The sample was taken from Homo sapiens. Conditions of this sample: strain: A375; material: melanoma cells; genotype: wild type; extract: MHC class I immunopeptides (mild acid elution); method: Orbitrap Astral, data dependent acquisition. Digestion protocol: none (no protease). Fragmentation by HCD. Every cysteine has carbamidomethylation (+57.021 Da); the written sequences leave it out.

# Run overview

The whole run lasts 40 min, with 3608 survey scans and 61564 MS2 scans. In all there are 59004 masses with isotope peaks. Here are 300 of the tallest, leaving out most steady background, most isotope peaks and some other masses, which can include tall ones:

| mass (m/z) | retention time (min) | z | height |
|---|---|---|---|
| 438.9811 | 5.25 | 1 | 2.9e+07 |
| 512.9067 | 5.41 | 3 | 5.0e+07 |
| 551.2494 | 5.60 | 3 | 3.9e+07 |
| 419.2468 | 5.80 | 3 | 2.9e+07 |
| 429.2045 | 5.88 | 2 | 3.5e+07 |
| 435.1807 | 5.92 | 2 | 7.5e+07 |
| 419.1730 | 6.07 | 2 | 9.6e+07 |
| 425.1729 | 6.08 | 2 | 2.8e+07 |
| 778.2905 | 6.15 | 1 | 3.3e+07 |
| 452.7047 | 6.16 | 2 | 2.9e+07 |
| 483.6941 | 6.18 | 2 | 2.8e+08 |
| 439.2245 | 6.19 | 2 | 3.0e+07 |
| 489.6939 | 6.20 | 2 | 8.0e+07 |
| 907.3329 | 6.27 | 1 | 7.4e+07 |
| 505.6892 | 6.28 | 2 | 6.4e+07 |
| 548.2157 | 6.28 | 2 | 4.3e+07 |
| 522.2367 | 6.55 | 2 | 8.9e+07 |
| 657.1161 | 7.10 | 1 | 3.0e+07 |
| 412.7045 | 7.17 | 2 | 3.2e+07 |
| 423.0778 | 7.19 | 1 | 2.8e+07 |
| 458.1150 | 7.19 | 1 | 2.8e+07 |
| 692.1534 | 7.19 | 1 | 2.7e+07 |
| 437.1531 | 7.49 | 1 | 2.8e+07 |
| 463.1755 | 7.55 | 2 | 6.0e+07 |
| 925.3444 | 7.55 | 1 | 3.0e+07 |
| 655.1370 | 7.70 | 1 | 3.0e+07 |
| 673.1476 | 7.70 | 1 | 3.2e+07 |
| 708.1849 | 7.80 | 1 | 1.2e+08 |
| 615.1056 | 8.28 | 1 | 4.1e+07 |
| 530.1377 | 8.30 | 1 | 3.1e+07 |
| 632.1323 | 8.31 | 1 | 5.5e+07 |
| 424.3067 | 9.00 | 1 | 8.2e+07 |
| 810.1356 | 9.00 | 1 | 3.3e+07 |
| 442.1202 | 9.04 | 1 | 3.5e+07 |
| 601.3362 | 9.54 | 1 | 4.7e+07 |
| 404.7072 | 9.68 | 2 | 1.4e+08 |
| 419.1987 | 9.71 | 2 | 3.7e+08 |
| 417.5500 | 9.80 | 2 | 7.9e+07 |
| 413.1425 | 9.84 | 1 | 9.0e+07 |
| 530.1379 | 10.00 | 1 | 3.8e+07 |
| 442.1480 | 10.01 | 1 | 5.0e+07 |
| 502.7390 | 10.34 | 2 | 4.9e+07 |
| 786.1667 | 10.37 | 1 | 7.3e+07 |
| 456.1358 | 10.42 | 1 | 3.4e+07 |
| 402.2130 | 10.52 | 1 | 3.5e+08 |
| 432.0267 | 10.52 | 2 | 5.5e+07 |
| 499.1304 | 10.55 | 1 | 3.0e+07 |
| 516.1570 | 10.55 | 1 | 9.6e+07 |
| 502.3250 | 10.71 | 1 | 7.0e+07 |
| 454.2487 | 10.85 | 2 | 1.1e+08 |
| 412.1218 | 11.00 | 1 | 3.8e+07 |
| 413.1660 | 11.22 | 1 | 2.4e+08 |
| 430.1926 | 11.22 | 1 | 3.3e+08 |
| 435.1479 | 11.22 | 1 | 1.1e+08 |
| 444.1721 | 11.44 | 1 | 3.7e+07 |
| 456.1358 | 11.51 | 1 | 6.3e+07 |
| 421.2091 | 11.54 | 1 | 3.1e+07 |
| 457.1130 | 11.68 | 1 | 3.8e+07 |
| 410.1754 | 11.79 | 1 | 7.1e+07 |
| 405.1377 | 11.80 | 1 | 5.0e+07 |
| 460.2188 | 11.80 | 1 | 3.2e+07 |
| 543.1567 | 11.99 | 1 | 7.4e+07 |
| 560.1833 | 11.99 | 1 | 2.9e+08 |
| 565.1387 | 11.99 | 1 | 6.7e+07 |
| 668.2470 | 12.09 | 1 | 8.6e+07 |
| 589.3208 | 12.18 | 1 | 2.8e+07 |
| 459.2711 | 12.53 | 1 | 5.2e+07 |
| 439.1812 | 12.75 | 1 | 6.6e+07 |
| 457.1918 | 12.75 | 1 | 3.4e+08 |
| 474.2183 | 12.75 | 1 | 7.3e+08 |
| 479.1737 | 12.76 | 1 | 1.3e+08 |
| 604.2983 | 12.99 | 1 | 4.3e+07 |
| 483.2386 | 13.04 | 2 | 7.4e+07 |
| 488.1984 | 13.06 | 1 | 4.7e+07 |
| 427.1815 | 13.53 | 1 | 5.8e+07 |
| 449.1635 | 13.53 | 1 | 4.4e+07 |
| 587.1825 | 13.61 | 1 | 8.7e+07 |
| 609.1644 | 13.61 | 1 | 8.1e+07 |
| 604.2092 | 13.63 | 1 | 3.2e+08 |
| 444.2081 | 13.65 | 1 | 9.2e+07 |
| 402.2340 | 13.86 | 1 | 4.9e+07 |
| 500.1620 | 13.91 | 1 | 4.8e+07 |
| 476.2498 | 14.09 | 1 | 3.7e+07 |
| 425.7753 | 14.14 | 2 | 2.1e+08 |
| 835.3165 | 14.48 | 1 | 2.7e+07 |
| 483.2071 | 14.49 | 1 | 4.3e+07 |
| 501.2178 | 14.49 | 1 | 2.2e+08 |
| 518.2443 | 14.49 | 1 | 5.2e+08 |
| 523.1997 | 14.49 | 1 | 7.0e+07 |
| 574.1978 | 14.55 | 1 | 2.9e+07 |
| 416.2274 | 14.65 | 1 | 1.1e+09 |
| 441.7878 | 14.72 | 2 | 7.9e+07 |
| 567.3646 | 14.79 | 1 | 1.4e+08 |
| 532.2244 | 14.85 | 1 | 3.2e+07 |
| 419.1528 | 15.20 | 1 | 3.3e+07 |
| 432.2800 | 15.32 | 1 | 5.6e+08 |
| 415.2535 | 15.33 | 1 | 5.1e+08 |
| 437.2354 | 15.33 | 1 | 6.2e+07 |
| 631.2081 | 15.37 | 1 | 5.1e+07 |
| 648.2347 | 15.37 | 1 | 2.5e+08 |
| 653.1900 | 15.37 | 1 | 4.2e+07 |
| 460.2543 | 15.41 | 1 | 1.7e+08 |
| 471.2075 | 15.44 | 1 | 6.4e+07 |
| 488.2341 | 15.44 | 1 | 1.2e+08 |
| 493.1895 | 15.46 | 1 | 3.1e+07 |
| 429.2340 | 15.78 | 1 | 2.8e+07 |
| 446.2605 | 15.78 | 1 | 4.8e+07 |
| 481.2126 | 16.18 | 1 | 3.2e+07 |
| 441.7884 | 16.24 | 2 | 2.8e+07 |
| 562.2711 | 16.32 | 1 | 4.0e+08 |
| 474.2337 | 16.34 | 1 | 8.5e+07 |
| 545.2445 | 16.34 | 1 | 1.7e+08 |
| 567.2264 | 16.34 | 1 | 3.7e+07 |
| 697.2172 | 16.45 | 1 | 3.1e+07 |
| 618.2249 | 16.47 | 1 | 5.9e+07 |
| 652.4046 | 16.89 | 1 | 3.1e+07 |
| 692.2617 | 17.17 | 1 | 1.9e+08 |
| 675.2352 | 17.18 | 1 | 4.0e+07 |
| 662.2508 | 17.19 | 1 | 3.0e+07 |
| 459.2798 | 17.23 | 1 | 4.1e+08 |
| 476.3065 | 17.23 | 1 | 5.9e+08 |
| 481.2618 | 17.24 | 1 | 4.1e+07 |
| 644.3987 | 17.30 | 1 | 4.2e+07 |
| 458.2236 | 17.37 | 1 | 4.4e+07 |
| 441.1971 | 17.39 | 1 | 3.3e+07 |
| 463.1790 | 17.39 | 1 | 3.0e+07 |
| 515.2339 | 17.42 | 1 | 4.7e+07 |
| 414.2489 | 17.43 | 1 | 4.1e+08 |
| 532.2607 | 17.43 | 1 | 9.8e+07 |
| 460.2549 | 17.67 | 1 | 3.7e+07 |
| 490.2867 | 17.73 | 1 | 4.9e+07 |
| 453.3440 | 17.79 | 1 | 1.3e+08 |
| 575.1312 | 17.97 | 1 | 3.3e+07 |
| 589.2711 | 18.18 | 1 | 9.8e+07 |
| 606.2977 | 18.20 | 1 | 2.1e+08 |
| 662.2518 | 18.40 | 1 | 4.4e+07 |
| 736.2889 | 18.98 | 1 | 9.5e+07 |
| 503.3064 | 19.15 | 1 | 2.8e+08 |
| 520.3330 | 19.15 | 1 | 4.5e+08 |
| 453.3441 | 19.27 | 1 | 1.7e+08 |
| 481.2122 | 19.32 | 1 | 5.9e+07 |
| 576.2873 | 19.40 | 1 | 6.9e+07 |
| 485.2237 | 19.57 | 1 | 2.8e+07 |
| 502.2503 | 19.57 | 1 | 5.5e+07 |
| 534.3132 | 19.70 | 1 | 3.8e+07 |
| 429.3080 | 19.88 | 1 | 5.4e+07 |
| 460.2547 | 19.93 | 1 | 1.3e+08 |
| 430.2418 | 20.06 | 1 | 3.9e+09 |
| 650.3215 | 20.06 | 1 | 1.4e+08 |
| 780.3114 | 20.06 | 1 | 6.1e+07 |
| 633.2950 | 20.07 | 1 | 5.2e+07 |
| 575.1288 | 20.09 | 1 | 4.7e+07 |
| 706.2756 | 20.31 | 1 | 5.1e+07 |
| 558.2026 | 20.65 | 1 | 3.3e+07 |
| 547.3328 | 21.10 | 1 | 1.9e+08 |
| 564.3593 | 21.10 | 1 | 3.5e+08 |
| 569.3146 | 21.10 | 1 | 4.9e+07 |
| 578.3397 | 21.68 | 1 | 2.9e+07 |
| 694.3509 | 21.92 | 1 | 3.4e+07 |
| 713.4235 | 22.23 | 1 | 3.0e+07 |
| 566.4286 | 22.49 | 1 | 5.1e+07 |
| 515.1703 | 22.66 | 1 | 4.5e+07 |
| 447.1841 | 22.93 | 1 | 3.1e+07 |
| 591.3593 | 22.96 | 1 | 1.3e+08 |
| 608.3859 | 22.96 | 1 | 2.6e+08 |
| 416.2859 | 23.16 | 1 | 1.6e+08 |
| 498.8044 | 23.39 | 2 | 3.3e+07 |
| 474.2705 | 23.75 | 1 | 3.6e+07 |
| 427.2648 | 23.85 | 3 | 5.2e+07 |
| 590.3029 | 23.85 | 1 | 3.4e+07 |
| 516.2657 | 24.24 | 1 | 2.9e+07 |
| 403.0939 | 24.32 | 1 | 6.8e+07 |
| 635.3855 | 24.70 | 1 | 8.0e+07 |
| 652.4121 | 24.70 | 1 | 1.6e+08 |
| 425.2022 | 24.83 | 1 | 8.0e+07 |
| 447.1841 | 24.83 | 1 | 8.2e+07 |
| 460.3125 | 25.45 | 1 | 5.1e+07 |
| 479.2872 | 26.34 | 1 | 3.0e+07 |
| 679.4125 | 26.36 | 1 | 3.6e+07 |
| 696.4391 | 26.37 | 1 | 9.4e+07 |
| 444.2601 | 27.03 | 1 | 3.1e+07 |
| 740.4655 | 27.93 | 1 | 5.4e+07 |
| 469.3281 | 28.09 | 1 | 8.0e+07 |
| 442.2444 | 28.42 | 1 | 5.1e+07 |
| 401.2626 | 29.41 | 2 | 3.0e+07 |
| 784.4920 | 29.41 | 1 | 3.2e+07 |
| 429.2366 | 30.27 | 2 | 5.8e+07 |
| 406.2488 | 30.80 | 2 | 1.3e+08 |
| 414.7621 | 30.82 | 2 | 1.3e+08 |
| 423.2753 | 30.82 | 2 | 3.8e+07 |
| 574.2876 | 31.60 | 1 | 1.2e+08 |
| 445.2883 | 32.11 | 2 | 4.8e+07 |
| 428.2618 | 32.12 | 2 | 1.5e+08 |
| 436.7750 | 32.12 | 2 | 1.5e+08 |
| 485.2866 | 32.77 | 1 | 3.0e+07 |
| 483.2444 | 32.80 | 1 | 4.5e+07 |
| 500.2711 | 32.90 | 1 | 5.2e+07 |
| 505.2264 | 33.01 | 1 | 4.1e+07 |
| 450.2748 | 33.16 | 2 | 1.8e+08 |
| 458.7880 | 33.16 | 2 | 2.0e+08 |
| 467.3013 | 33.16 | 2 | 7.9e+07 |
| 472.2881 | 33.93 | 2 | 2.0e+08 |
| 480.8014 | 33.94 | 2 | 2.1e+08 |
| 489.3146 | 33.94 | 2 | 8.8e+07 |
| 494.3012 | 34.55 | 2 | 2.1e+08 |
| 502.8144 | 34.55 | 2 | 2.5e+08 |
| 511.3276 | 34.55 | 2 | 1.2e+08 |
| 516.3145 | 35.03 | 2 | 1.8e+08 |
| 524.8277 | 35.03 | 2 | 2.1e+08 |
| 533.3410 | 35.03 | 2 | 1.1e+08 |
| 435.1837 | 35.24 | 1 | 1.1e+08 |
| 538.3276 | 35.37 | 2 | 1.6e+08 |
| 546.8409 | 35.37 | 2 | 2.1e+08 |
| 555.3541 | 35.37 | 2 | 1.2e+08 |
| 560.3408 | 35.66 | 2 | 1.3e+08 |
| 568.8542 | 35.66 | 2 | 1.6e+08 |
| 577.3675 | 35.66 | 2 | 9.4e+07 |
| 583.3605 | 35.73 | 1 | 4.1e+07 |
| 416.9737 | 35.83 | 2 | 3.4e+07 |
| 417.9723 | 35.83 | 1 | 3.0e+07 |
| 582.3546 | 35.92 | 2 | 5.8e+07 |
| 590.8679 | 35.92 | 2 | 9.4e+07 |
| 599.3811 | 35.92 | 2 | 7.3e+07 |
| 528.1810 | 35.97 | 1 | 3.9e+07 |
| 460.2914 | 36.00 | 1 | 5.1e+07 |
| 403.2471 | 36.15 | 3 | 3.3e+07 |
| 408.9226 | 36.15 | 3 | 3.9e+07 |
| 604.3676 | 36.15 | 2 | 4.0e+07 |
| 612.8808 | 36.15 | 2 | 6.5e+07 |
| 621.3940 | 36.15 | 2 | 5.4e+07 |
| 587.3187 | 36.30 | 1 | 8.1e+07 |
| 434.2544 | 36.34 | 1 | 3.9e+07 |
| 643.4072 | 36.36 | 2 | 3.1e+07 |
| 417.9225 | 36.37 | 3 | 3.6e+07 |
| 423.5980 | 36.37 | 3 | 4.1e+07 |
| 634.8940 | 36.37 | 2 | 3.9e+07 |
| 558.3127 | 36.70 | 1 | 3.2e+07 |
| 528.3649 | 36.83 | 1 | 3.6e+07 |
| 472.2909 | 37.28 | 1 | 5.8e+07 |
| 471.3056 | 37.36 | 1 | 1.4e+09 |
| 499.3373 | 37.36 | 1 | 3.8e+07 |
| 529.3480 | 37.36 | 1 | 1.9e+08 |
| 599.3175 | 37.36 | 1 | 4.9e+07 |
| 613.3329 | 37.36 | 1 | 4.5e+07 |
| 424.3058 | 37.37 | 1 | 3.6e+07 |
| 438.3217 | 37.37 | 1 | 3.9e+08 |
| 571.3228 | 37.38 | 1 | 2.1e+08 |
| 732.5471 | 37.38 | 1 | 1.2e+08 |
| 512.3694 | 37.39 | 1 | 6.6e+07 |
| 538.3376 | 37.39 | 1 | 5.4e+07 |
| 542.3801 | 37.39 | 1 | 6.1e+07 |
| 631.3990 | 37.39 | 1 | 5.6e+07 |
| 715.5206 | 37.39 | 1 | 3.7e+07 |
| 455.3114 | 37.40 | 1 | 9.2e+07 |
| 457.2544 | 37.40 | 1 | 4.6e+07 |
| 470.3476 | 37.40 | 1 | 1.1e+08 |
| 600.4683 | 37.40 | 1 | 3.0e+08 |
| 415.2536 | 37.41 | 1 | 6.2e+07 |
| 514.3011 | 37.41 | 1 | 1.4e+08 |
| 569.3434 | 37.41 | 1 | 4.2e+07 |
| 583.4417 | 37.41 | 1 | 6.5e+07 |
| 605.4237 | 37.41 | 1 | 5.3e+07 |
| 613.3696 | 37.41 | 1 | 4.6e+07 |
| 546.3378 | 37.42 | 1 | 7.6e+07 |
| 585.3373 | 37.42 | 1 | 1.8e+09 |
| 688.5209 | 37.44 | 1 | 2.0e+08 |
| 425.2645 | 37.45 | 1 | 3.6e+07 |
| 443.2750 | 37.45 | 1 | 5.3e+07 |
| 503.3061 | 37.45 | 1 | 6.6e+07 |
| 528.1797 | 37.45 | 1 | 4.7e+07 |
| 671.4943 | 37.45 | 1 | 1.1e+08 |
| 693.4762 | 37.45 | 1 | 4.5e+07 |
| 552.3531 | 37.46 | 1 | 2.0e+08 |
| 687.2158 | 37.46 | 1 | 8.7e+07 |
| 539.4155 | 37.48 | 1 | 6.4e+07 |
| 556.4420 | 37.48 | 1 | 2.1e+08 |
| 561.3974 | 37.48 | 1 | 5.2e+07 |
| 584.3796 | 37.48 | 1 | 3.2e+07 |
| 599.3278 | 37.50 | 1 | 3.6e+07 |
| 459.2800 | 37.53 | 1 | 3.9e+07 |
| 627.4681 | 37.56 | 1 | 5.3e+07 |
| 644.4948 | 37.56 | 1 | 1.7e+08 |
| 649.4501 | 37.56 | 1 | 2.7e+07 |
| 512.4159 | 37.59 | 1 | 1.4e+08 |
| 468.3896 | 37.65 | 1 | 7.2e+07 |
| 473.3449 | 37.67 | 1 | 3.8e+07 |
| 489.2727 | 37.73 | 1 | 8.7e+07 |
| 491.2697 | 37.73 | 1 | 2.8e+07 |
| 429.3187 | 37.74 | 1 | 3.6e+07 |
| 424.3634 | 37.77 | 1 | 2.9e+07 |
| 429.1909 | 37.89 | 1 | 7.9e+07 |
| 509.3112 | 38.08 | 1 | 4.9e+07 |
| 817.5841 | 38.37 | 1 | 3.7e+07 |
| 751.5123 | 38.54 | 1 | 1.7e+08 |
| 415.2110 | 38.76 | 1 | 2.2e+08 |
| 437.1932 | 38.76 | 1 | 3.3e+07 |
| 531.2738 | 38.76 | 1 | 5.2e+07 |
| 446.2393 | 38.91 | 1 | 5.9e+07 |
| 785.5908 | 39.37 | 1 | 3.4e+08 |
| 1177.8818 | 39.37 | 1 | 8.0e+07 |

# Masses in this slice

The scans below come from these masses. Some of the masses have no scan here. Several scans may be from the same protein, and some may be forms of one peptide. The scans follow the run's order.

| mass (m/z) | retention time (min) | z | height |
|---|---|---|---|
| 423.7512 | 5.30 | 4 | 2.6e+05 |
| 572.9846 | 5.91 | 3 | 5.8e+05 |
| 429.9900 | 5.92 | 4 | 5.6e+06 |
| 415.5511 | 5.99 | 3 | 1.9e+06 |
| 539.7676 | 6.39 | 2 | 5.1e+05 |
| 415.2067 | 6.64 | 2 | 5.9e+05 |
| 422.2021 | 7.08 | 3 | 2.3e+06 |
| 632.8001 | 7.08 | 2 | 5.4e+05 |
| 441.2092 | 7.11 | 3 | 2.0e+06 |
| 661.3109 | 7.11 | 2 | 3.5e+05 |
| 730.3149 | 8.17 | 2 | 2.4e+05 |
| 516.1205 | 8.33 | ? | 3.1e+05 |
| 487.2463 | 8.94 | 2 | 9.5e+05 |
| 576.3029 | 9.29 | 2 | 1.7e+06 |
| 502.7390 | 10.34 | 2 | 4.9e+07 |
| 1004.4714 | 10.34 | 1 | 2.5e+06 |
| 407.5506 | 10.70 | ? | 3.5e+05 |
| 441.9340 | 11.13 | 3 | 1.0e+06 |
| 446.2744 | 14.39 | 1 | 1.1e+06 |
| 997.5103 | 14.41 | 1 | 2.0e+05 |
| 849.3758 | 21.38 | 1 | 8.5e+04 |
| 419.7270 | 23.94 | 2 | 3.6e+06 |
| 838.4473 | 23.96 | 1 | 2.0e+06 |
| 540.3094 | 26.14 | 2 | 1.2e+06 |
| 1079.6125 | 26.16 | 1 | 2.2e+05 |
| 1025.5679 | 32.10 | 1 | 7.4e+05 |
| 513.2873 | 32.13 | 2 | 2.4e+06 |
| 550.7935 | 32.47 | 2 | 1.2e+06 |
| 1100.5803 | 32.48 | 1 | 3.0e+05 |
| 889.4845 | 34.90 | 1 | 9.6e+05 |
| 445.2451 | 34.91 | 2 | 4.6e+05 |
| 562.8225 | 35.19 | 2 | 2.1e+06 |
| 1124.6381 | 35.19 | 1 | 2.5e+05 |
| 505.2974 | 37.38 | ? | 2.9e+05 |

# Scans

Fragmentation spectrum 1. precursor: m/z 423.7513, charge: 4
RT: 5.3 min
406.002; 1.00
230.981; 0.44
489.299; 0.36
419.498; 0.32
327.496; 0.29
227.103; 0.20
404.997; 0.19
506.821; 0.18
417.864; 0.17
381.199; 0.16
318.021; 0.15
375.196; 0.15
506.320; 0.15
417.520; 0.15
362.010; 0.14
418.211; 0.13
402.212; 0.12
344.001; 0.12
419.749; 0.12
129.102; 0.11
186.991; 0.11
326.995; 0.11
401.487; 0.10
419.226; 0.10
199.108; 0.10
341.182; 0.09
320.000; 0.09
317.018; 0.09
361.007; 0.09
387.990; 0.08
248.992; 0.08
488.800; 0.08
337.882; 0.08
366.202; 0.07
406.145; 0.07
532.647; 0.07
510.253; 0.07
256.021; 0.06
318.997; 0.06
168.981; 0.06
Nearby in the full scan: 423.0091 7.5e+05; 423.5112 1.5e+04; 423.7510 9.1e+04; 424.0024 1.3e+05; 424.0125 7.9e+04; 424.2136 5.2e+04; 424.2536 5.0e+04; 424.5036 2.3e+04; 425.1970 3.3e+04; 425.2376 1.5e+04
Suggested sequence: PEPAKSAPAPKKGSKKA (prob. 60%)
From: Histone H2B type 1-J (H2BC11, P06899) (or a close relative), if the peptide is right
Peak annotations: 506.32 y10++, 337.88 y10+++, 489.30 y15+++, 227.10 b2, 341.18 b7++, 381.20 b8-NH3++, 199.11 a2, 419.50 parent-NH3++++, 419.75 parent-NH3++++ isotope, 506.82 y10++ isotope

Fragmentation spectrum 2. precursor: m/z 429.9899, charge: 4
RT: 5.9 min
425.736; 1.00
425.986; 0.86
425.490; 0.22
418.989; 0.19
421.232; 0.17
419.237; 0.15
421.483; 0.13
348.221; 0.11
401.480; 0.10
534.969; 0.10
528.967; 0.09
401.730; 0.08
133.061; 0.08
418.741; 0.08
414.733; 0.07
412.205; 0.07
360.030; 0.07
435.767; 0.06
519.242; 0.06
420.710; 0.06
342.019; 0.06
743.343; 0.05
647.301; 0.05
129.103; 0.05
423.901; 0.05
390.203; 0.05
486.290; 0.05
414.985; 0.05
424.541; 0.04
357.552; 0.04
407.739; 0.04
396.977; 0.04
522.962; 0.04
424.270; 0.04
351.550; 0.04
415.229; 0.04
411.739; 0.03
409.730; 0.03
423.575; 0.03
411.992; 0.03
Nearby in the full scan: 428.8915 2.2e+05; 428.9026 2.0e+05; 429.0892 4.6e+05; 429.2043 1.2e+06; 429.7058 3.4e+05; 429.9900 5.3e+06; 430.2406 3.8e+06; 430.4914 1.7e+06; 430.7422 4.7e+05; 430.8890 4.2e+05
Suggested sequence: TGRLRGTKTVQEKEN (prob. 90%)
From: Large ribosomal subunit protein uL2 (RPL8, P62917)
Peak annotations: 133.06 y1, 390.20 y3, 519.24 y4, 647.30 y5, 435.77 b8++, 486.29 b9++, 357.55 b10+++, 528.97 b14+++, 425.49 parent-H2O++++, 425.74 parent-NH3++++, 425.99 parent-NH3++++ isotope

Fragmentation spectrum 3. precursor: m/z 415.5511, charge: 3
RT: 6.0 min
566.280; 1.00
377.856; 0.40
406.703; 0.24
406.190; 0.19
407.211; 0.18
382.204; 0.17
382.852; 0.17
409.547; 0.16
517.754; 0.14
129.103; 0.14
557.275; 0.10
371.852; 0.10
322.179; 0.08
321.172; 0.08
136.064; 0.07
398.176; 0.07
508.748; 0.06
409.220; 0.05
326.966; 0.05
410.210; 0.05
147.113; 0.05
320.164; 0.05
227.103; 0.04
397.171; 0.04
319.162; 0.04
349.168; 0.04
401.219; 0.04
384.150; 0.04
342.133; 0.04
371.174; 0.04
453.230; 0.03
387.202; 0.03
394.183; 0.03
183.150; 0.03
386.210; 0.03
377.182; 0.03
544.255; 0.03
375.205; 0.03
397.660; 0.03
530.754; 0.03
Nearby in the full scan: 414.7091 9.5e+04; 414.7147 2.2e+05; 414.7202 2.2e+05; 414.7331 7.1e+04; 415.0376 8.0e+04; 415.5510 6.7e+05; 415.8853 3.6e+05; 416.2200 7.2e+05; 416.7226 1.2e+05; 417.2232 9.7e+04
Suggested sequence: LPEDEEEKKK (prob. 90%)
From: Heat shock protein HSP 90-beta (HSP90AB1, P08238) (or a close relative)
Peak annotations: 147.11 y1, 453.23 y7++, 517.75 y8++, 566.28 y9++, 377.86 y9+++, 129.10 y1-H2O, 387.20 y6-NH3++, 508.75 y8-H2O++, 557.28 y9-H2O++, 322.18 b3-H2O, 183.15 a2, 409.55 parent-H2O+++, 227.10 PE internal

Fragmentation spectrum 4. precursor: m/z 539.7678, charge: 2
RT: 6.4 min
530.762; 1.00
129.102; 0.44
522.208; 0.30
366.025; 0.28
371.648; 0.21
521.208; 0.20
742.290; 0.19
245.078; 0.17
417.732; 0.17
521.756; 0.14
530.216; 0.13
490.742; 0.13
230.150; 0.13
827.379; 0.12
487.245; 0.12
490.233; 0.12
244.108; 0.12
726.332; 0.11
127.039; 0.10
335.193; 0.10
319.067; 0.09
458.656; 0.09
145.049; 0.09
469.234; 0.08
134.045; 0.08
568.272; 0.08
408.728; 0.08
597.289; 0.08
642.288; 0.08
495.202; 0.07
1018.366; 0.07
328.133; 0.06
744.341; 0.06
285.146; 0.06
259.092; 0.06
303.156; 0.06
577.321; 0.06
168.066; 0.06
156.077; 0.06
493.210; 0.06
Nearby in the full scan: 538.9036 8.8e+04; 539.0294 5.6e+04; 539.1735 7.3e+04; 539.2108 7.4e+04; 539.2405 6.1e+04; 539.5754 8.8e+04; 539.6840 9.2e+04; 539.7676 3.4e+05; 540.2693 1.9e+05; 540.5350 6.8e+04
Suggested sequence: EDEKLETKS (prob. 99%)
From: Transmembrane protein 65 (TMEM65, Q6PI78)
Peak annotations: 335.19 y3, 577.32 y5, 417.73 y7++, 245.08 b2, 744.34 b6, 487.25 b8++, 408.73 y7-H2O++, 597.29 b5-H2O, 726.33 b6-H2O, 827.38 b7-H2O, 530.76 parent-H2O++

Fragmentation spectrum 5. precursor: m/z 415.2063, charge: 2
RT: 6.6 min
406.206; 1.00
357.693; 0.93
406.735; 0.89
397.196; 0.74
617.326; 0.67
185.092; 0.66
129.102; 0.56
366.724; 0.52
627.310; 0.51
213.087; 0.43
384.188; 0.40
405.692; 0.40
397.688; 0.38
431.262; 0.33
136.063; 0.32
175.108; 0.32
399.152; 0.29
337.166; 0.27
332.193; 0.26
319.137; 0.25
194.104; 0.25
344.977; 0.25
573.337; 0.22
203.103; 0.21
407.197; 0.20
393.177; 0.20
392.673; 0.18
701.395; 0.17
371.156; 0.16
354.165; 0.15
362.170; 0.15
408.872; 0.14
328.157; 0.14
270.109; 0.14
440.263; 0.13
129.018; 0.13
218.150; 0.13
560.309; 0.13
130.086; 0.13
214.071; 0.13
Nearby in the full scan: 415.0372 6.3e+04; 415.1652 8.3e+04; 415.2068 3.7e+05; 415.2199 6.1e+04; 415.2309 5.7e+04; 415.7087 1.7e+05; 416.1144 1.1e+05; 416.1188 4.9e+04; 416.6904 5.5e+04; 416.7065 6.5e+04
Suggested sequence: DPGEVNKA (prob. 99%)
From: Large ribosomal subunit protein mL39 (MRPL39, Q9NYK5)
Peak annotations: 218.15 y2, 332.19 y3, 431.26 y4, 560.31 y5, 617.33 y6, 357.69 y7++, 213.09 b2, 270.11 b3, 399.15 b4, 362.17 b7-NH3++, 185.09 a2, 371.16 a4, 406.21 parent-H2O++

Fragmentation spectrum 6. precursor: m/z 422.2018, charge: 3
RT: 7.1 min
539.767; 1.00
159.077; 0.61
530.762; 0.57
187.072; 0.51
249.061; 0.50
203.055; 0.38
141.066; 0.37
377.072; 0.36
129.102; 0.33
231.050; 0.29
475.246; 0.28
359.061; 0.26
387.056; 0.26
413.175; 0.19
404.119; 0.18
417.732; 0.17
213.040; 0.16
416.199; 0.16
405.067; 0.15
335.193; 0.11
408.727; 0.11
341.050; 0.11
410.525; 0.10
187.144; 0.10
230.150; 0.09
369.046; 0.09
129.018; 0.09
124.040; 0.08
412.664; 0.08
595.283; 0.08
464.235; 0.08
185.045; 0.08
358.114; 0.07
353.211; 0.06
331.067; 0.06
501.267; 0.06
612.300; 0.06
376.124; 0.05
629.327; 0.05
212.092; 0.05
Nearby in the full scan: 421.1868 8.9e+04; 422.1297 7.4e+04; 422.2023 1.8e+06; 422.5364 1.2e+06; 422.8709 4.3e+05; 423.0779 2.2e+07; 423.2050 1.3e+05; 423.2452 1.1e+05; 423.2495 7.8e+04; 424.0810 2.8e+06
Suggested sequence: GEEDEKLETKS (prob. 99%)
From: Transmembrane protein 65 (TMEM65, Q6PI78)
Peak annotations: 335.19 y3, 464.24 y4, 353.21 y6++, 417.73 y7++, 475.25 y8++, 539.77 y9++, 187.07 b2, 408.73 y7-H2O++, 530.76 y9-H2O++, 595.28 y10-H2O++, 159.08 a2, 416.20 parent-H2O+++, 230.15 TK internal

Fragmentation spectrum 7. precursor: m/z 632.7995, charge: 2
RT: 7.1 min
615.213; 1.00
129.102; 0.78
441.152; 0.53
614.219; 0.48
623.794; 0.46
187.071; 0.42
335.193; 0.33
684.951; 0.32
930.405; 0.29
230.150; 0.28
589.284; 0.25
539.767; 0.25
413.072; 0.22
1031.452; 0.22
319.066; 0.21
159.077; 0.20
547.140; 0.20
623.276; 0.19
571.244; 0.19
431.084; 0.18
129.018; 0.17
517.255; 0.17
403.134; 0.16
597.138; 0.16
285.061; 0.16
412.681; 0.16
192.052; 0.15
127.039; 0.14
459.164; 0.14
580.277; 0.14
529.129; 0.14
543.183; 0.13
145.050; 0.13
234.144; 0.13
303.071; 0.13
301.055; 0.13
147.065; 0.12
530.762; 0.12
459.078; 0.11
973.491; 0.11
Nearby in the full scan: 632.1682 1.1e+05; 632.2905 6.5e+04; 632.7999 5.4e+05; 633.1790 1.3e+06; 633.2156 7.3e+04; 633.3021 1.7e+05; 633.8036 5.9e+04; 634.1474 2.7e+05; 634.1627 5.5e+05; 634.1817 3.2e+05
Same neutral mass as scan 6, at another charge and at about the same time. The peaks in common include scan 6's b2, y3 and y9++.
Suggested sequence: GEEDEKLETKS (prob. 90%)
From: Transmembrane protein 65 (TMEM65, Q6PI78)
Peak annotations: 234.14 y2, 335.19 y3, 539.77 y9++, 187.07 b2, 930.41 b8, 1031.45 b9, 580.28 b10++, 530.76 y9-H2O++, 159.08 a2, 623.79 parent-H2O++

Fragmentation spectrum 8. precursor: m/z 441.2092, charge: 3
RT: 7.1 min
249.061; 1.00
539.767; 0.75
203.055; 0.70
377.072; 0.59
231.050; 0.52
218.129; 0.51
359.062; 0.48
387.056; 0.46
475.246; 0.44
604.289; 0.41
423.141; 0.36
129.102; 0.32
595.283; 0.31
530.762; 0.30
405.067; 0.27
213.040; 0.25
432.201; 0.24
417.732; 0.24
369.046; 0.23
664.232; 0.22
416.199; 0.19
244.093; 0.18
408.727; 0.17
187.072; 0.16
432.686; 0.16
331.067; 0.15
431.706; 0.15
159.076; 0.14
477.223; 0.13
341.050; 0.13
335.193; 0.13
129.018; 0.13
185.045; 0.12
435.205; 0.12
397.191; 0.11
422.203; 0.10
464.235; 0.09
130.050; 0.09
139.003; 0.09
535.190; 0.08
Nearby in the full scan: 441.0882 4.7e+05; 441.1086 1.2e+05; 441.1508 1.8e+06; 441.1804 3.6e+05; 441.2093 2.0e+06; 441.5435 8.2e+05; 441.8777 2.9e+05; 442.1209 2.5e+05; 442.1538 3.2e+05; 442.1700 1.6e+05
Against scan 7, the neutral mass is about 57.02 Da heavier. Shared peaks include that scan's y3 and y9++. Shifted by that mass: that scan's b2 to 244.09 (b3 here).
Suggested sequence: GGEEDEKLETKS (prob. 99%)
From: Transmembrane protein 65 (TMEM65, Q6PI78)
Peak annotations: 335.19 y3, 464.24 y4, 417.73 y7++, 475.25 y8++, 539.77 y9++, 604.29 y10++, 422.20 y11+++, 244.09 b3, 408.73 y7-H2O++, 530.76 y9-H2O++, 595.28 y10-H2O++, 435.21 parent-H2O+++

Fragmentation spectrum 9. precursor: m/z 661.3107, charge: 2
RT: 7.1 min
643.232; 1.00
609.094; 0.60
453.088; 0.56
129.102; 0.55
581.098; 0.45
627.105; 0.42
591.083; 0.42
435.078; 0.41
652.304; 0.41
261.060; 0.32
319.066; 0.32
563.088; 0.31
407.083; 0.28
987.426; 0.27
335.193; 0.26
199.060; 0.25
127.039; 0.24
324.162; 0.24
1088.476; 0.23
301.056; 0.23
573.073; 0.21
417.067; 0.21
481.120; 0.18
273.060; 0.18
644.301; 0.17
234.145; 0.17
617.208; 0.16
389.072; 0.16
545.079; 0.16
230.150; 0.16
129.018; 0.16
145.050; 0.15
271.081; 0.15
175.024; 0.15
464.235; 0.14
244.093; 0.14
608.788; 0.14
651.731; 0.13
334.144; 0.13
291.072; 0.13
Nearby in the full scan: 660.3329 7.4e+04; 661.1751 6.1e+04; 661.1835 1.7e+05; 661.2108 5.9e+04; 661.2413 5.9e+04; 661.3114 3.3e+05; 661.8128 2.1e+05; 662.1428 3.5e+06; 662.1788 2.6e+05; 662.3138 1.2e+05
The same neutral mass as scan 8, at another charge and at about the same time. The peaks in common include that scan's b3, y3 and y4.
Suggested sequence: GGEEDEKLETKS (prob. 99%)
From: Transmembrane protein 65 (TMEM65, Q6PI78)
Peak annotations: 234.15 y2, 335.19 y3, 464.24 y4, 244.09 b3, 617.21 b6, 987.43 b9, 1088.48 b10, 608.79 b11++, 652.30 parent-H2O++

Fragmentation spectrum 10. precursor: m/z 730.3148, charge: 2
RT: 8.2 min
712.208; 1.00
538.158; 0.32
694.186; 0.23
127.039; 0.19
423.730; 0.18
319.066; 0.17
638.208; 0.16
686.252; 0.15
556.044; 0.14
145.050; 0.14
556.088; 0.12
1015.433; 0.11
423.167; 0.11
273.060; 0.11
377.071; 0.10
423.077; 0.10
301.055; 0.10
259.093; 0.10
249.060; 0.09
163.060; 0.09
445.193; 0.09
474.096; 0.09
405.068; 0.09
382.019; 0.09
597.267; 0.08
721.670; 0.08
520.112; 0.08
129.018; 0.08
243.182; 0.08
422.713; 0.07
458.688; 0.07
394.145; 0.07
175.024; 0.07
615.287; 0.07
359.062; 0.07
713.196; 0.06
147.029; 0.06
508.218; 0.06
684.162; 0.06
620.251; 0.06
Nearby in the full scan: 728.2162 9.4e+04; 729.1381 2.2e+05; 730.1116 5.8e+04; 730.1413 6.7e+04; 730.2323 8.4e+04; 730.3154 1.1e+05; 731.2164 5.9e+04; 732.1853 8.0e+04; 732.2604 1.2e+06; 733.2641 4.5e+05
Suggested sequence: (ac)-SQKQEEENPAEE (prob. 60%)
From: Alpha-endosulfine (ENSA, O43768), if the peptide is right
Peak annotations: 445.19 y4, 1015.43 b8, 508.22 b8++, 259.09 y2-H2O

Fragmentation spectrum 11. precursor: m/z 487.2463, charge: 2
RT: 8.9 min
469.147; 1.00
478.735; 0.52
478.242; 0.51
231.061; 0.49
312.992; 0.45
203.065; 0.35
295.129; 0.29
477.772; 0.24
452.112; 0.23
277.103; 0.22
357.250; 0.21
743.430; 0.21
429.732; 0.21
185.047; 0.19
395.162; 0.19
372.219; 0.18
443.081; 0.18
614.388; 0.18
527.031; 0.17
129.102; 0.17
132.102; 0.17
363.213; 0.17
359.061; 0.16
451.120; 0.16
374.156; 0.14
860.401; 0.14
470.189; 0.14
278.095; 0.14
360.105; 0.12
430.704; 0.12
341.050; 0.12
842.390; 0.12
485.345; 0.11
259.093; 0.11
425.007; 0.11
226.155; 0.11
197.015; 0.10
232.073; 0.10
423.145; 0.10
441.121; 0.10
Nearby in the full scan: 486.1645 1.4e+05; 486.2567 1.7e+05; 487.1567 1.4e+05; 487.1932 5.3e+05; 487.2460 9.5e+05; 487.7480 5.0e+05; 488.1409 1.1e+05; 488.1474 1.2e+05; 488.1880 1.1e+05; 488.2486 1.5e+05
Suggested sequence: DDEEKPKI (prob. 99%)
From: Heat shock protein HSP 90-beta (HSP90AB1, P08238) (or a close relative)
Peak annotations: 132.10 y1, 357.25 y3, 485.35 y4, 614.39 y5, 743.43 y6, 372.22 y6++, 429.73 y7++, 231.06 b2, 360.11 b3, 842.39 b7, 363.21 y6-H2O++, 203.07 a2, 478.24 parent-H2O++, 478.74 parent-NH3++, 226.16 KP internal, 259.09 EE internal

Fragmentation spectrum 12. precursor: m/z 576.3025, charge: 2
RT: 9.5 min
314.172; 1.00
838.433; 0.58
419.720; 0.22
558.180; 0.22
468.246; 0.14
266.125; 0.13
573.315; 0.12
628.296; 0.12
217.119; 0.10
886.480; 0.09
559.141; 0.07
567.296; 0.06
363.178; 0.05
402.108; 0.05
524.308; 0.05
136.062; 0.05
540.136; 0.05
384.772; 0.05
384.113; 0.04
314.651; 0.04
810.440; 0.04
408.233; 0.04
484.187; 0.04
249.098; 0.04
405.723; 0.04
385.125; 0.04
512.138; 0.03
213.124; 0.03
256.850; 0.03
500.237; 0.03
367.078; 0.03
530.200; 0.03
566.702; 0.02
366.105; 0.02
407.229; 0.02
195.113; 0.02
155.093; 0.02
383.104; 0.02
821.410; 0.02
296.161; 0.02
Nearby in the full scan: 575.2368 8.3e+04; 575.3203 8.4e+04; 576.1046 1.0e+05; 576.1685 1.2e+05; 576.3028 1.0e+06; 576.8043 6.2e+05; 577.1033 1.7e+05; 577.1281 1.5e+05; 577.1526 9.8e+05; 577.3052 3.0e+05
Suggested sequence: HQPHQPLPPT (prob. 99%)
From: Beta-casein (CSN2, P02666, Bos taurus), a common contaminant
Peak annotations: 217.12 y2, 314.17 y3, 524.31 y5, 886.48 y8, 266.13 b2, 363.18 b3, 500.24 b4, 628.30 b5, 314.65 b5++, 838.43 b7, 419.72 b7++, 468.25 b8++, 296.16 y3-H2O, 249.10 b2-NH3, 821.41 b7-NH3, 810.44 a7, 567.30 parent-H2O++, 195.11 PP internal, 573.32 PHQPL internal

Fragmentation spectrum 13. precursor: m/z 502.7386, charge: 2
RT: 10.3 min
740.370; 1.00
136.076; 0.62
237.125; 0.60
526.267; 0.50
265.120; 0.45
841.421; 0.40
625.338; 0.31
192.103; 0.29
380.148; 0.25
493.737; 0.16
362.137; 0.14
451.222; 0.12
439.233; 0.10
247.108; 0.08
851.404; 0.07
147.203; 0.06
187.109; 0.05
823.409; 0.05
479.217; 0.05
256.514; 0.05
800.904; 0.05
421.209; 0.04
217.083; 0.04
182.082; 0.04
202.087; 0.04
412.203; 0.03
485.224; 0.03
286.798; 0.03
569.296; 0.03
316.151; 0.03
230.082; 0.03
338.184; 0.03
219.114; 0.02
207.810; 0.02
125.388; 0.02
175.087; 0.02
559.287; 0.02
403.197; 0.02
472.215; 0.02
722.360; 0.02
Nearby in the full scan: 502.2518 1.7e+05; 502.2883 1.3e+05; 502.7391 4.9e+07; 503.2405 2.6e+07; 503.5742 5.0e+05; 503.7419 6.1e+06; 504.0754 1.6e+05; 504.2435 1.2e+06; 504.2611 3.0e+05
Suggested sequence: YTDVSTRY (prob. 99%)
From: Thioredoxin-related transmembrane protein 2 (TMX2, Q9Y320)
Peak annotations: 182.08 y1, 338.18 y2, 439.23 y3, 526.27 y4, 625.34 y5, 740.37 y6, 841.42 y7, 421.21 y7++, 265.12 b2, 380.15 b3, 479.22 b4, 823.41 b7, 412.20 b7++, 722.36 y6-H2O, 247.11 b2-H2O, 362.14 b3-H2O, 403.20 b7-H2O++, 237.13 a2, 451.22 a4, 493.74 parent-H2O++, 187.11 VS internal, 217.08 TD internal, 316.15 TDV internal, 136.08 immonium Y

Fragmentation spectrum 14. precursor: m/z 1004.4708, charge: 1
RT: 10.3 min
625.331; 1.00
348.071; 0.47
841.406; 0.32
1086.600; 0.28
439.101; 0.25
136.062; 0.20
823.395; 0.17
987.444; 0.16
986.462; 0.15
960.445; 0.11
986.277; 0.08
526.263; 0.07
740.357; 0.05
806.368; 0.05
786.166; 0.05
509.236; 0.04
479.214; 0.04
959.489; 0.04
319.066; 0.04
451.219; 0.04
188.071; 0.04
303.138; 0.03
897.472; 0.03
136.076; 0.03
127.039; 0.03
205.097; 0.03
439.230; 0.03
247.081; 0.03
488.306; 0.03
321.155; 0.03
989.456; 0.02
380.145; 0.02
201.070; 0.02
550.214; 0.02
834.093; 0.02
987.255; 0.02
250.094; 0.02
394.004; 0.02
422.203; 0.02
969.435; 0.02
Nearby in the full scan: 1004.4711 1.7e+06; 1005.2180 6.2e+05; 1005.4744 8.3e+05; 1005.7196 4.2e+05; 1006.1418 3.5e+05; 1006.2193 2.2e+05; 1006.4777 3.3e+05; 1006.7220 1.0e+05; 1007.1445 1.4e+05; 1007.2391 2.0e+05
The same neutral mass as scan 13, in a different charge state and at about the same time. Shared peaks include that scan's b3, b4, b7, y3, y4, y5, y6 and y7.
Suggested sequence: YTDVSTRY (prob. 99%)
From: Thioredoxin-related transmembrane protein 2 (TMX2, Q9Y320)
Peak annotations: 439.23 y3, 526.26 y4, 625.33 y5, 740.36 y6, 841.41 y7, 380.15 b3, 479.21 b4, 823.40 b7, 509.24 y4-NH3, 806.37 b7-NH3, 451.22 a4, 986.46 parent-H2O, 987.44 parent-NH3, 136.08 immonium Y

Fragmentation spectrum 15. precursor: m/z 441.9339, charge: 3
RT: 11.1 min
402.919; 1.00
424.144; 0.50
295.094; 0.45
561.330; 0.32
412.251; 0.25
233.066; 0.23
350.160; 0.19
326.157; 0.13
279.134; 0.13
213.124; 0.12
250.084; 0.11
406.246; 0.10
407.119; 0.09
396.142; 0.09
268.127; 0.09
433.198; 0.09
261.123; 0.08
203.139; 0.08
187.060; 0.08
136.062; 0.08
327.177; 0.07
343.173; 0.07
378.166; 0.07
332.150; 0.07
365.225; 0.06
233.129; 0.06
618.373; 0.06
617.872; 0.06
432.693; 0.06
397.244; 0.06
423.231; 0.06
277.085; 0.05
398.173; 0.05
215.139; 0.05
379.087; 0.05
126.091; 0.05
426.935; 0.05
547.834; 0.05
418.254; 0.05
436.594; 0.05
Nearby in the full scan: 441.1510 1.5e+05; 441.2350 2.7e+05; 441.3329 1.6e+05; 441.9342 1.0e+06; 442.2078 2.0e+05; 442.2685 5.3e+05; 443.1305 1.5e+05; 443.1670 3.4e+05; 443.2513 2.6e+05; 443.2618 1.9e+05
Suggested sequence: RDAPAGRKVGLIA (prob. 90%)
From: Large ribosomal subunit protein uL2 (RPL8, P62917)
Peak annotations: 203.14 y2, 343.17 b3, 561.33 b11++, 617.87 b12++, 618.37 b12++ isotope

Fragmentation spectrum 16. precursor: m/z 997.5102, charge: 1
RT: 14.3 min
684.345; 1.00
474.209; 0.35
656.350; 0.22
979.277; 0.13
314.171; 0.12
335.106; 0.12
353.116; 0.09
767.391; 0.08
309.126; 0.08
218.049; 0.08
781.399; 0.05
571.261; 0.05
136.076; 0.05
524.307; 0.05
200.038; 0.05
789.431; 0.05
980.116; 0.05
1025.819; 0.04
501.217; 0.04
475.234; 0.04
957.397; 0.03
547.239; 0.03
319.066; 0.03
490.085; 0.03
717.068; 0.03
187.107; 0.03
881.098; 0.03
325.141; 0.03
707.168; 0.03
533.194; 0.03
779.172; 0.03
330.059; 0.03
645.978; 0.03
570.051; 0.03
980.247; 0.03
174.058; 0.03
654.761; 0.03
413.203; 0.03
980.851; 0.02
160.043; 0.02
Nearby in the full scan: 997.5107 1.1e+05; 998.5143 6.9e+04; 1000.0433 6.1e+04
Relative to scan 12, this peptide measures about 154.09 Da lighter. The peaks in common include scan 12's y3 and y5. Moved by the same mass: scan 12's b5 to 474.21 (b4 here), b7 to 684.35 (b6 here).
Suggested sequence: (pyro)-QPHQPLPPT (prob. 95%)
From: Beta-casein (CSN2, P02666, Bos taurus), a common contaminant
Peak annotations: 314.17 y3, 524.31 y5, 789.43 y7, 474.21 b4, 571.26 b5, 684.35 b6, 781.40 b7, 656.35 a6

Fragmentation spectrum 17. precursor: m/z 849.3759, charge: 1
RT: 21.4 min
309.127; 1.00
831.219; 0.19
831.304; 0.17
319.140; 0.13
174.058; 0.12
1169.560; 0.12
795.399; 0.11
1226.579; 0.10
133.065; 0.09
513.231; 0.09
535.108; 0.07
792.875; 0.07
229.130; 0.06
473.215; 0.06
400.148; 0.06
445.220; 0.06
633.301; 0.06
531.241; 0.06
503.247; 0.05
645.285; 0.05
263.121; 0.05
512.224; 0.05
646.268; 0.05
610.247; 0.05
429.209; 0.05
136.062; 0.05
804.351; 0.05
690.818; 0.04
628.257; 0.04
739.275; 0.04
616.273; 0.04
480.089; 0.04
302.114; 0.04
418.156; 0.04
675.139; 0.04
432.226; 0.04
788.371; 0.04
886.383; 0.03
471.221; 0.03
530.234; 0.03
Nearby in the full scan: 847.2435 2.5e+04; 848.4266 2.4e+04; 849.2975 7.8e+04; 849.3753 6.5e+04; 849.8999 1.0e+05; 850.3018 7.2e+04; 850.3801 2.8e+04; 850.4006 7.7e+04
Suggested sequence: SESGGLNW (prob. 90%) or NESSLNW (prob. 10%)
More than one sequence is compatible with the scan.
From: Sodium-dependent neutral amino acid transporter B(0)AT2 (SLC6A15, Q9H2J7) (or a close relative)
Peak annotations (best match): 319.14 y2, 432.23 y3, 633.30 y6, 418.16 b5, 531.24 b6, 645.29 b7, 616.27 y6-NH3, 400.15 b5-H2O, 513.23 b6-H2O, 628.26 b7-NH3, 503.25 a6

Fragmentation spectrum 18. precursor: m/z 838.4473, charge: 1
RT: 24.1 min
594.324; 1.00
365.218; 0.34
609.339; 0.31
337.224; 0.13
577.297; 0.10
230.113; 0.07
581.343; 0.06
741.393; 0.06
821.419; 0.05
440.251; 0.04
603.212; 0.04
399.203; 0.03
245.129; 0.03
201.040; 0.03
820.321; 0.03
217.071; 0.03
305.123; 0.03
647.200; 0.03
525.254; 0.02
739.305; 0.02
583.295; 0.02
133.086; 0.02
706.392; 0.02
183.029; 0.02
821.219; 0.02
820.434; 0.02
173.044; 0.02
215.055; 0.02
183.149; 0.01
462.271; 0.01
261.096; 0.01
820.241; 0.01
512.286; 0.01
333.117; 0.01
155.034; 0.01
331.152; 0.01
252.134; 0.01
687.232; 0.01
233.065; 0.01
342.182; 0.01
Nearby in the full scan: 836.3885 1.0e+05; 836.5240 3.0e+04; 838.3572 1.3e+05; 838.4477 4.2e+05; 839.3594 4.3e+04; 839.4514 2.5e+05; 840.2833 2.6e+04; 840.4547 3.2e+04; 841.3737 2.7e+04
Suggested sequence: PFPGPIPN (prob. 99%)
From: Beta-casein (CSN2, P02666, Bos taurus), a common contaminant
Peak annotations: 230.11 y2, 440.25 y4, 594.32 y6, 741.39 y7, 245.13 b2, 342.18 b3, 399.20 b4, 609.34 b6, 706.39 b7, 577.30 y6-NH3, 581.34 a6, 820.43 parent-H2O, 821.42 parent-NH3, 252.13 PGP internal, 365.22 PGPI internal, 462.27 PGPIP internal

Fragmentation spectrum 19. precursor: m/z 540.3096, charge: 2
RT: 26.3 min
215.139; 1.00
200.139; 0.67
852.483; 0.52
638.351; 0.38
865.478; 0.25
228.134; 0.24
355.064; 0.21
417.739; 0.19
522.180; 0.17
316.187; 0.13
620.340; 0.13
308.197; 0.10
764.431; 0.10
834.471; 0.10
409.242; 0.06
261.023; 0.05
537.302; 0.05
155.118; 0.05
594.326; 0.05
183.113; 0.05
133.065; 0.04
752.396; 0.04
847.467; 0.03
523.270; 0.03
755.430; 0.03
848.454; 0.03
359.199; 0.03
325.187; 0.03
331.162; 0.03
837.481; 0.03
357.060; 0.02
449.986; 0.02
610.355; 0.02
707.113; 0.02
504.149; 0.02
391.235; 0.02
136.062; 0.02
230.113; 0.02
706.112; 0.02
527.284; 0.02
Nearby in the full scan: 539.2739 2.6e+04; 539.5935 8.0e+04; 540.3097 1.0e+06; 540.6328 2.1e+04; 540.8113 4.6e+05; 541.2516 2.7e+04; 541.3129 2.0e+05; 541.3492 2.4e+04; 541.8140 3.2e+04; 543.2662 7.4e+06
Suggested sequence: NIPPLTQTPV (prob. 90%)
From: Beta-casein (CSN2, P02666, Bos taurus), a common contaminant
Peak annotations: 215.14 y2, 316.19 y3, 755.43 y7, 852.48 y8, 228.13 b2, 325.19 b3, 764.43 b7, 865.48 b8, 527.28 y5-H2O, 834.47 y8-H2O, 847.47 b8-H2O, 848.45 b8-NH3, 200.14 a2, 837.48 a8, 230.11 TQ internal, 308.20 IPP internal, 331.16 TQT internal, 409.24 PPLT internal, 537.30 PPLTQ internal, 638.35 PPLTQT internal

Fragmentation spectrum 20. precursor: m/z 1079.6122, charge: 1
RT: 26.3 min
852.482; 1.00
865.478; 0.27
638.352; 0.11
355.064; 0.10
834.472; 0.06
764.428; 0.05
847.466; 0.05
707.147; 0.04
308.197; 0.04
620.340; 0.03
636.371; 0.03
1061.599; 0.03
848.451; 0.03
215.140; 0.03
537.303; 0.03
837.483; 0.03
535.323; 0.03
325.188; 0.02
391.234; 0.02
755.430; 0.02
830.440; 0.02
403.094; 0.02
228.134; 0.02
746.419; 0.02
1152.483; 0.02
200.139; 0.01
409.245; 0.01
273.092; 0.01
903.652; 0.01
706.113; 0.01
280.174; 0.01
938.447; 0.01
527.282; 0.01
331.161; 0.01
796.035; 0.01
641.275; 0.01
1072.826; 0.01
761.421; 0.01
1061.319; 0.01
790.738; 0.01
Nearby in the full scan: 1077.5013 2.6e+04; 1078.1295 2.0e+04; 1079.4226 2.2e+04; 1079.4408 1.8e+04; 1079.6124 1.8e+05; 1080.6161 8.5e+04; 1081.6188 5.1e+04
The same neutral mass as scan 19, in a different charge state and at about the same time. Shared peaks include scan 19's b2, b3, b7, b8, y2, y7 and y8.
Suggested sequence: NIPPLTQTPV (prob. 99%)
From: Beta-casein (CSN2, P02666, Bos taurus), a common contaminant
Peak annotations: 215.14 y2, 755.43 y7, 852.48 y8, 228.13 b2, 325.19 b3, 535.32 b5, 636.37 b6, 764.43 b7, 865.48 b8, 527.28 y5-H2O, 834.47 y8-H2O, 746.42 b7-H2O, 847.47 b8-H2O, 848.45 b8-NH3, 200.14 a2, 837.48 a8, 1061.60 parent-H2O, 308.20 IPP internal, 331.16 TQT internal, 409.25 PPLT internal, 537.30 PPLTQ internal, 638.35 PPLTQT internal

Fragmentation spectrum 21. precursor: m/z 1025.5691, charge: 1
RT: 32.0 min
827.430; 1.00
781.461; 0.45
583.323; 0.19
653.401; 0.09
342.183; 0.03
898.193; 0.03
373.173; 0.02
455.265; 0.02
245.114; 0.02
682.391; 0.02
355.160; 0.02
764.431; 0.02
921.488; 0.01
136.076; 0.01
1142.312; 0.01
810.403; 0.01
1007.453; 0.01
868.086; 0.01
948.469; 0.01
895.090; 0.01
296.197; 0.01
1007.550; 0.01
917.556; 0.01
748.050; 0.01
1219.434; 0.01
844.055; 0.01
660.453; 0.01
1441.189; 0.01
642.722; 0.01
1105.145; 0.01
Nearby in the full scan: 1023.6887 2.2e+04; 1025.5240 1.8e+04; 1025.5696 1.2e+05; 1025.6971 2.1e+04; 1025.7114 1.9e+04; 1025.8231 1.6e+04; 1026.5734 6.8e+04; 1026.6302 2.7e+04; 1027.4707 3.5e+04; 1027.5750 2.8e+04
Suggested sequence: VVPPFLQPE (prob. 99%)
From: Beta-casein (CSN2, P02666, Bos taurus), a common contaminant
Peak annotations: 245.11 y2, 373.17 y3, 827.43 y7, 296.20 b3, 653.40 b6, 781.46 b7, 355.16 y3-H2O, 810.40 y7-NH3, 764.43 b7-NH3, 1007.55 parent-H2O, 342.18 PPF internal, 455.27 PPFL internal, 583.32 PPFLQ internal

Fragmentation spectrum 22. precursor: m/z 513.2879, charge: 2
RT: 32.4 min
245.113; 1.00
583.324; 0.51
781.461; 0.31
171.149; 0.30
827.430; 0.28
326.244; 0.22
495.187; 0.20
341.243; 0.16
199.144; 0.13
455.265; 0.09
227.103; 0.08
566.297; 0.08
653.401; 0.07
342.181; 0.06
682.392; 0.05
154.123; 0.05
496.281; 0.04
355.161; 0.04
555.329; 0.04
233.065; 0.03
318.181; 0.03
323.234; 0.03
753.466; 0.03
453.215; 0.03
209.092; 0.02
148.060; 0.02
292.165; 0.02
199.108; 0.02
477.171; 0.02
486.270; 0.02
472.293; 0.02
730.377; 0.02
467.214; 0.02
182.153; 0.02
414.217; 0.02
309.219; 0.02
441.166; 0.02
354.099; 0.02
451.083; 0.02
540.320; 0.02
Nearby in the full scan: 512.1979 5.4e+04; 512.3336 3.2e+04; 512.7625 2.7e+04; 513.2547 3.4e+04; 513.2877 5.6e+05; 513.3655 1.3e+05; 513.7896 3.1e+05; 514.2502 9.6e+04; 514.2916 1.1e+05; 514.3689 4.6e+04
The same neutral mass as scan 21, at another charge and at about the same time. The peaks in common include that scan's b6, b7, y2 and y7.
Suggested sequence: VVPPFLQPE (prob. 99%)
From: Beta-casein (CSN2, P02666, Bos taurus), a common contaminant
Peak annotations: 148.06 y1, 245.11 y2, 730.38 y6, 827.43 y7, 199.14 b2, 540.32 b5, 653.40 b6, 781.46 b7, 227.10 y2-H2O, 355.16 y3-H2O, 171.15 a2, 753.47 a7, 342.18 PPF internal, 455.27 PPFL internal, 486.27 PFLQ internal, 583.32 PPFLQ internal

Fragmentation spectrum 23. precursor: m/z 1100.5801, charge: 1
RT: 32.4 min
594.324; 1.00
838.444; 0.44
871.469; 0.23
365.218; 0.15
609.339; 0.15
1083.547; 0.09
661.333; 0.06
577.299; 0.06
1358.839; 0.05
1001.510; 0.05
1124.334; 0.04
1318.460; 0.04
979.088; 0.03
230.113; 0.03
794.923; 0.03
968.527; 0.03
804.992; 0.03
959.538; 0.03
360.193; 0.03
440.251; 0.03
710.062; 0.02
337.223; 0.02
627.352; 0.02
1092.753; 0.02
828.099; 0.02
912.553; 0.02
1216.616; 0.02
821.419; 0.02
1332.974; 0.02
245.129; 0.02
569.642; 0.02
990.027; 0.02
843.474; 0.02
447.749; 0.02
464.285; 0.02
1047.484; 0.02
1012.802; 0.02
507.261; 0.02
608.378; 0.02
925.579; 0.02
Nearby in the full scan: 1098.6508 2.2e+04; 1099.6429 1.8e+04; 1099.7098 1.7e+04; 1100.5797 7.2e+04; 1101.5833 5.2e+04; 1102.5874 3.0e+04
Compared with scan 18, the neutral mass is about 262.13 Da heavier. Recurring here: that scan's y2, y4 and y6. Moved by the same mass: that scan's b2 to 507.26 (b4 here), b4 to 661.33 (b6 here), b6 to 871.47 (b8 here), b7 to 968.53 (b9 here).
Suggested sequence: VYPFPGPIPN (prob. 99%)
From: Beta-casein (CSN2, P02666, Bos taurus), a common contaminant
Peak annotations: 230.11 y2, 440.25 y4, 594.32 y6, 838.44 y8, 1001.51 y9, 360.19 b3, 507.26 b4, 661.33 b6, 871.47 b8, 968.53 b9, 577.30 y6-NH3, 821.42 y8-NH3, 843.47 a8, 1083.55 parent-NH3, 245.13 PF internal, 365.22 PGPI internal, 609.34 PFPGPI internal

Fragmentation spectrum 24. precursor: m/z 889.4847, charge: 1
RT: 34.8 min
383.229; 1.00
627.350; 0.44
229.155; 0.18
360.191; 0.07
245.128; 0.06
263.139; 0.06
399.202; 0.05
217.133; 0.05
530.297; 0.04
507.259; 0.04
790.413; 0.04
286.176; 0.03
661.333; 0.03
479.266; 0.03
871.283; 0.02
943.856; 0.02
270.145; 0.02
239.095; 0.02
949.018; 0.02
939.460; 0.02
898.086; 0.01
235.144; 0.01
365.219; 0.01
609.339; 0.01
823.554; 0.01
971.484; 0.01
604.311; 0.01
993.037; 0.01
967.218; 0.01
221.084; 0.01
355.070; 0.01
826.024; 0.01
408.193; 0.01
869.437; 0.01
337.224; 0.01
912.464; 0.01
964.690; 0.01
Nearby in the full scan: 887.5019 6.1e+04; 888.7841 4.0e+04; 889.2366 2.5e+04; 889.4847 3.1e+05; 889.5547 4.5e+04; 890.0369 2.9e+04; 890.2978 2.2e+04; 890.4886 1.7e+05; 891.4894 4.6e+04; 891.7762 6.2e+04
Compared with scan 23, the neutral mass is about 211.10 Da lighter. Shared peaks include scan 23's b3, b4 and b6. Moved by the same mass: scan 23's y4 to 229.16 (y2 here), y6 to 383.23 (y4 here), y8 to 627.35 (y6 here), y9 to 790.41 (y7 here).
Suggested sequence: VYPFPGPI (prob. 99%)
From: Beta-casein (CSN2, P02666, Bos taurus), a common contaminant
Peak annotations: 229.16 y2, 286.18 y3, 383.23 y4, 530.30 y5, 627.35 y6, 790.41 y7, 263.14 b2, 360.19 b3, 507.26 b4, 604.31 b5, 661.33 b6, 365.22 y4-H2O, 235.14 a2, 479.27 a4, 217.13 PF-CO internal, 245.13 PF internal, 399.20 PFPG internal, 408.19 YPF internal

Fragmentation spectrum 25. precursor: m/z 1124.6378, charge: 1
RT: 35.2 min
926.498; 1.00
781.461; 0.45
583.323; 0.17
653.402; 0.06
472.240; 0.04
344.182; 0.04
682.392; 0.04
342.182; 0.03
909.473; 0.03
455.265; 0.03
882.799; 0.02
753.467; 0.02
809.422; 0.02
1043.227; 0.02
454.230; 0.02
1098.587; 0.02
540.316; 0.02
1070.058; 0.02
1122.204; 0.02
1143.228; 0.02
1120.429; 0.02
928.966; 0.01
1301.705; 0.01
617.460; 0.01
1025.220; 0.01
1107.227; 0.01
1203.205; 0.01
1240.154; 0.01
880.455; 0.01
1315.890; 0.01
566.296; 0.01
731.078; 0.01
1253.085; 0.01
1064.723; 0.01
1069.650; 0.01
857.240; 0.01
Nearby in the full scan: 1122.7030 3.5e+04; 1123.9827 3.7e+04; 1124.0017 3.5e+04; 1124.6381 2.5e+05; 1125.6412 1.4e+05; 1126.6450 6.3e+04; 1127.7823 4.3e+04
Against scan 21, this peptide measures about 99.07 Da heavier. The peaks in common include scan 21's b6 and b7. Moved by the same mass: that scan's y2 to 344.18 (y3 here), y3 to 472.24 (y4 here), y7 to 926.50 (y8 here).
Suggested sequence: VVPPFLQPEV (prob. 90%)
From: Beta-casein (CSN2, P02666, Bos taurus), a common contaminant
Peak annotations: 344.18 y3, 472.24 y4, 926.50 y8, 540.32 b5, 653.40 b6, 781.46 b7, 454.23 y4-H2O, 909.47 y8-NH3, 753.47 a7, 342.18 PPF internal, 455.27 PPFL internal, 583.32 PPFLQ internal

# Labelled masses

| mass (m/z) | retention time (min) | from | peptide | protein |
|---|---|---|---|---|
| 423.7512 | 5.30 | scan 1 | PEPAKSAPAPKKGSKKA (uncertain) | H2BC11 (or a close relative), if the peptide is right |
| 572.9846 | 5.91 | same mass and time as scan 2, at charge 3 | TGRLRGTKTVQEKEN | RPL8 |
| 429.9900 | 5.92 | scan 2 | TGRLRGTKTVQEKEN | RPL8 |
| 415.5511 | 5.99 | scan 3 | LPEDEEEKKK | HSP90AB1 (or a close relative) |
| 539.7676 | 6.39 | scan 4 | EDEKLETKS | TMEM65 |
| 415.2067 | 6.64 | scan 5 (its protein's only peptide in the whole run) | DPGEVNKA | MRPL39 (rests on one peptide) |
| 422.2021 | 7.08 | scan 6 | GEEDEKLETKS | TMEM65 |
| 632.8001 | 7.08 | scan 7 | GEEDEKLETKS | TMEM65 |
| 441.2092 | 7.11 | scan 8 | GGEEDEKLETKS | TMEM65 |
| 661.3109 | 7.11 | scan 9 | GGEEDEKLETKS | TMEM65 |
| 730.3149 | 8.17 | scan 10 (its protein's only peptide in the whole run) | (ac)-SQKQEEENPAEE (uncertain) | ENSA, if the peptide is right (rests on one peptide) |
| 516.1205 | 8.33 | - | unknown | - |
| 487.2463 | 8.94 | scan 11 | DDEEKPKI | HSP90AB1 (or a close relative) |
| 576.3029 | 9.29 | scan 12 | HQPHQPLPPT | CSN2 of Bos taurus, a contaminant |
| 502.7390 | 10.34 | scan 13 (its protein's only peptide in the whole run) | YTDVSTRY | TMX2 (rests on one peptide) |
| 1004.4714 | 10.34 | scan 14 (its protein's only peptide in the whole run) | YTDVSTRY | TMX2 (rests on one peptide) |
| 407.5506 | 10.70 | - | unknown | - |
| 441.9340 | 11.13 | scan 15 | RDAPAGRKVGLIA | RPL8 |
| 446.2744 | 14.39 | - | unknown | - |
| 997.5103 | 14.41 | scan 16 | (pyro)-QPHQPLPPT | CSN2 of Bos taurus, a contaminant |
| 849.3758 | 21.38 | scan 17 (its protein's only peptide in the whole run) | SESGGLNW | SLC6A15 (or a close relative) (rests on one peptide) |
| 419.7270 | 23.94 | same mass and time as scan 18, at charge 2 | PFPGPIPN | CSN2 of Bos taurus, a contaminant |
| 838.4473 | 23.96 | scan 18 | PFPGPIPN | CSN2 of Bos taurus, a contaminant |
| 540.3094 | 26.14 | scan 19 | NIPPLTQTPV | CSN2 of Bos taurus, a contaminant |
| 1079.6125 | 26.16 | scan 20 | NIPPLTQTPV | CSN2 of Bos taurus, a contaminant |
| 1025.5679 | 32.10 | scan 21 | VVPPFLQPE | CSN2 of Bos taurus, a contaminant |
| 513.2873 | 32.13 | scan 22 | VVPPFLQPE | CSN2 of Bos taurus, a contaminant |
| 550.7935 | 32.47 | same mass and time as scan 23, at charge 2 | VYPFPGPIPN | CSN2 of Bos taurus, a contaminant |
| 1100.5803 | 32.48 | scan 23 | VYPFPGPIPN | CSN2 of Bos taurus, a contaminant |
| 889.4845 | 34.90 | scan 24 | VYPFPGPI | CSN2 of Bos taurus, a contaminant |
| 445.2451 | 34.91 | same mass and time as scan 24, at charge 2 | VYPFPGPI | CSN2 of Bos taurus, a contaminant |
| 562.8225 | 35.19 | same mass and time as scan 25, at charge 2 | VVPPFLQPEV | CSN2 of Bos taurus, a contaminant |
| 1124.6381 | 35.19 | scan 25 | VVPPFLQPEV | CSN2 of Bos taurus, a contaminant |
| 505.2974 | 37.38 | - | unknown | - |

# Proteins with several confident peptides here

- Scans 2 and 15: 2 peptides of Large ribosomal subunit protein uL2 (RPL8, P62917). These scans cover residues 227-239 and 243-257 of its 257 residues.
- Scans 3 and 11: 2 peptides of Heat shock protein HSP 90-beta (HSP90AB1, P08238). These scans cover residues 243-250 and 543-552 of its 724 residues. Each could also come from a close relative.
- Scans 4, 6, 7, 8 and 9: 3 peptides of Transmembrane protein 65 (TMEM65, Q6PI78). These scans cover residues 229-240 of its 240 residues.
- Scans 12, 16, 18, 19, 20, 21, 22, 23, 24 and 25: 8 peptides of Beta-casein (CSN2, P02666, Bos taurus), a common contaminant. These scans cover residues 74-83, 88-107 and 160-169 of its 224 residues.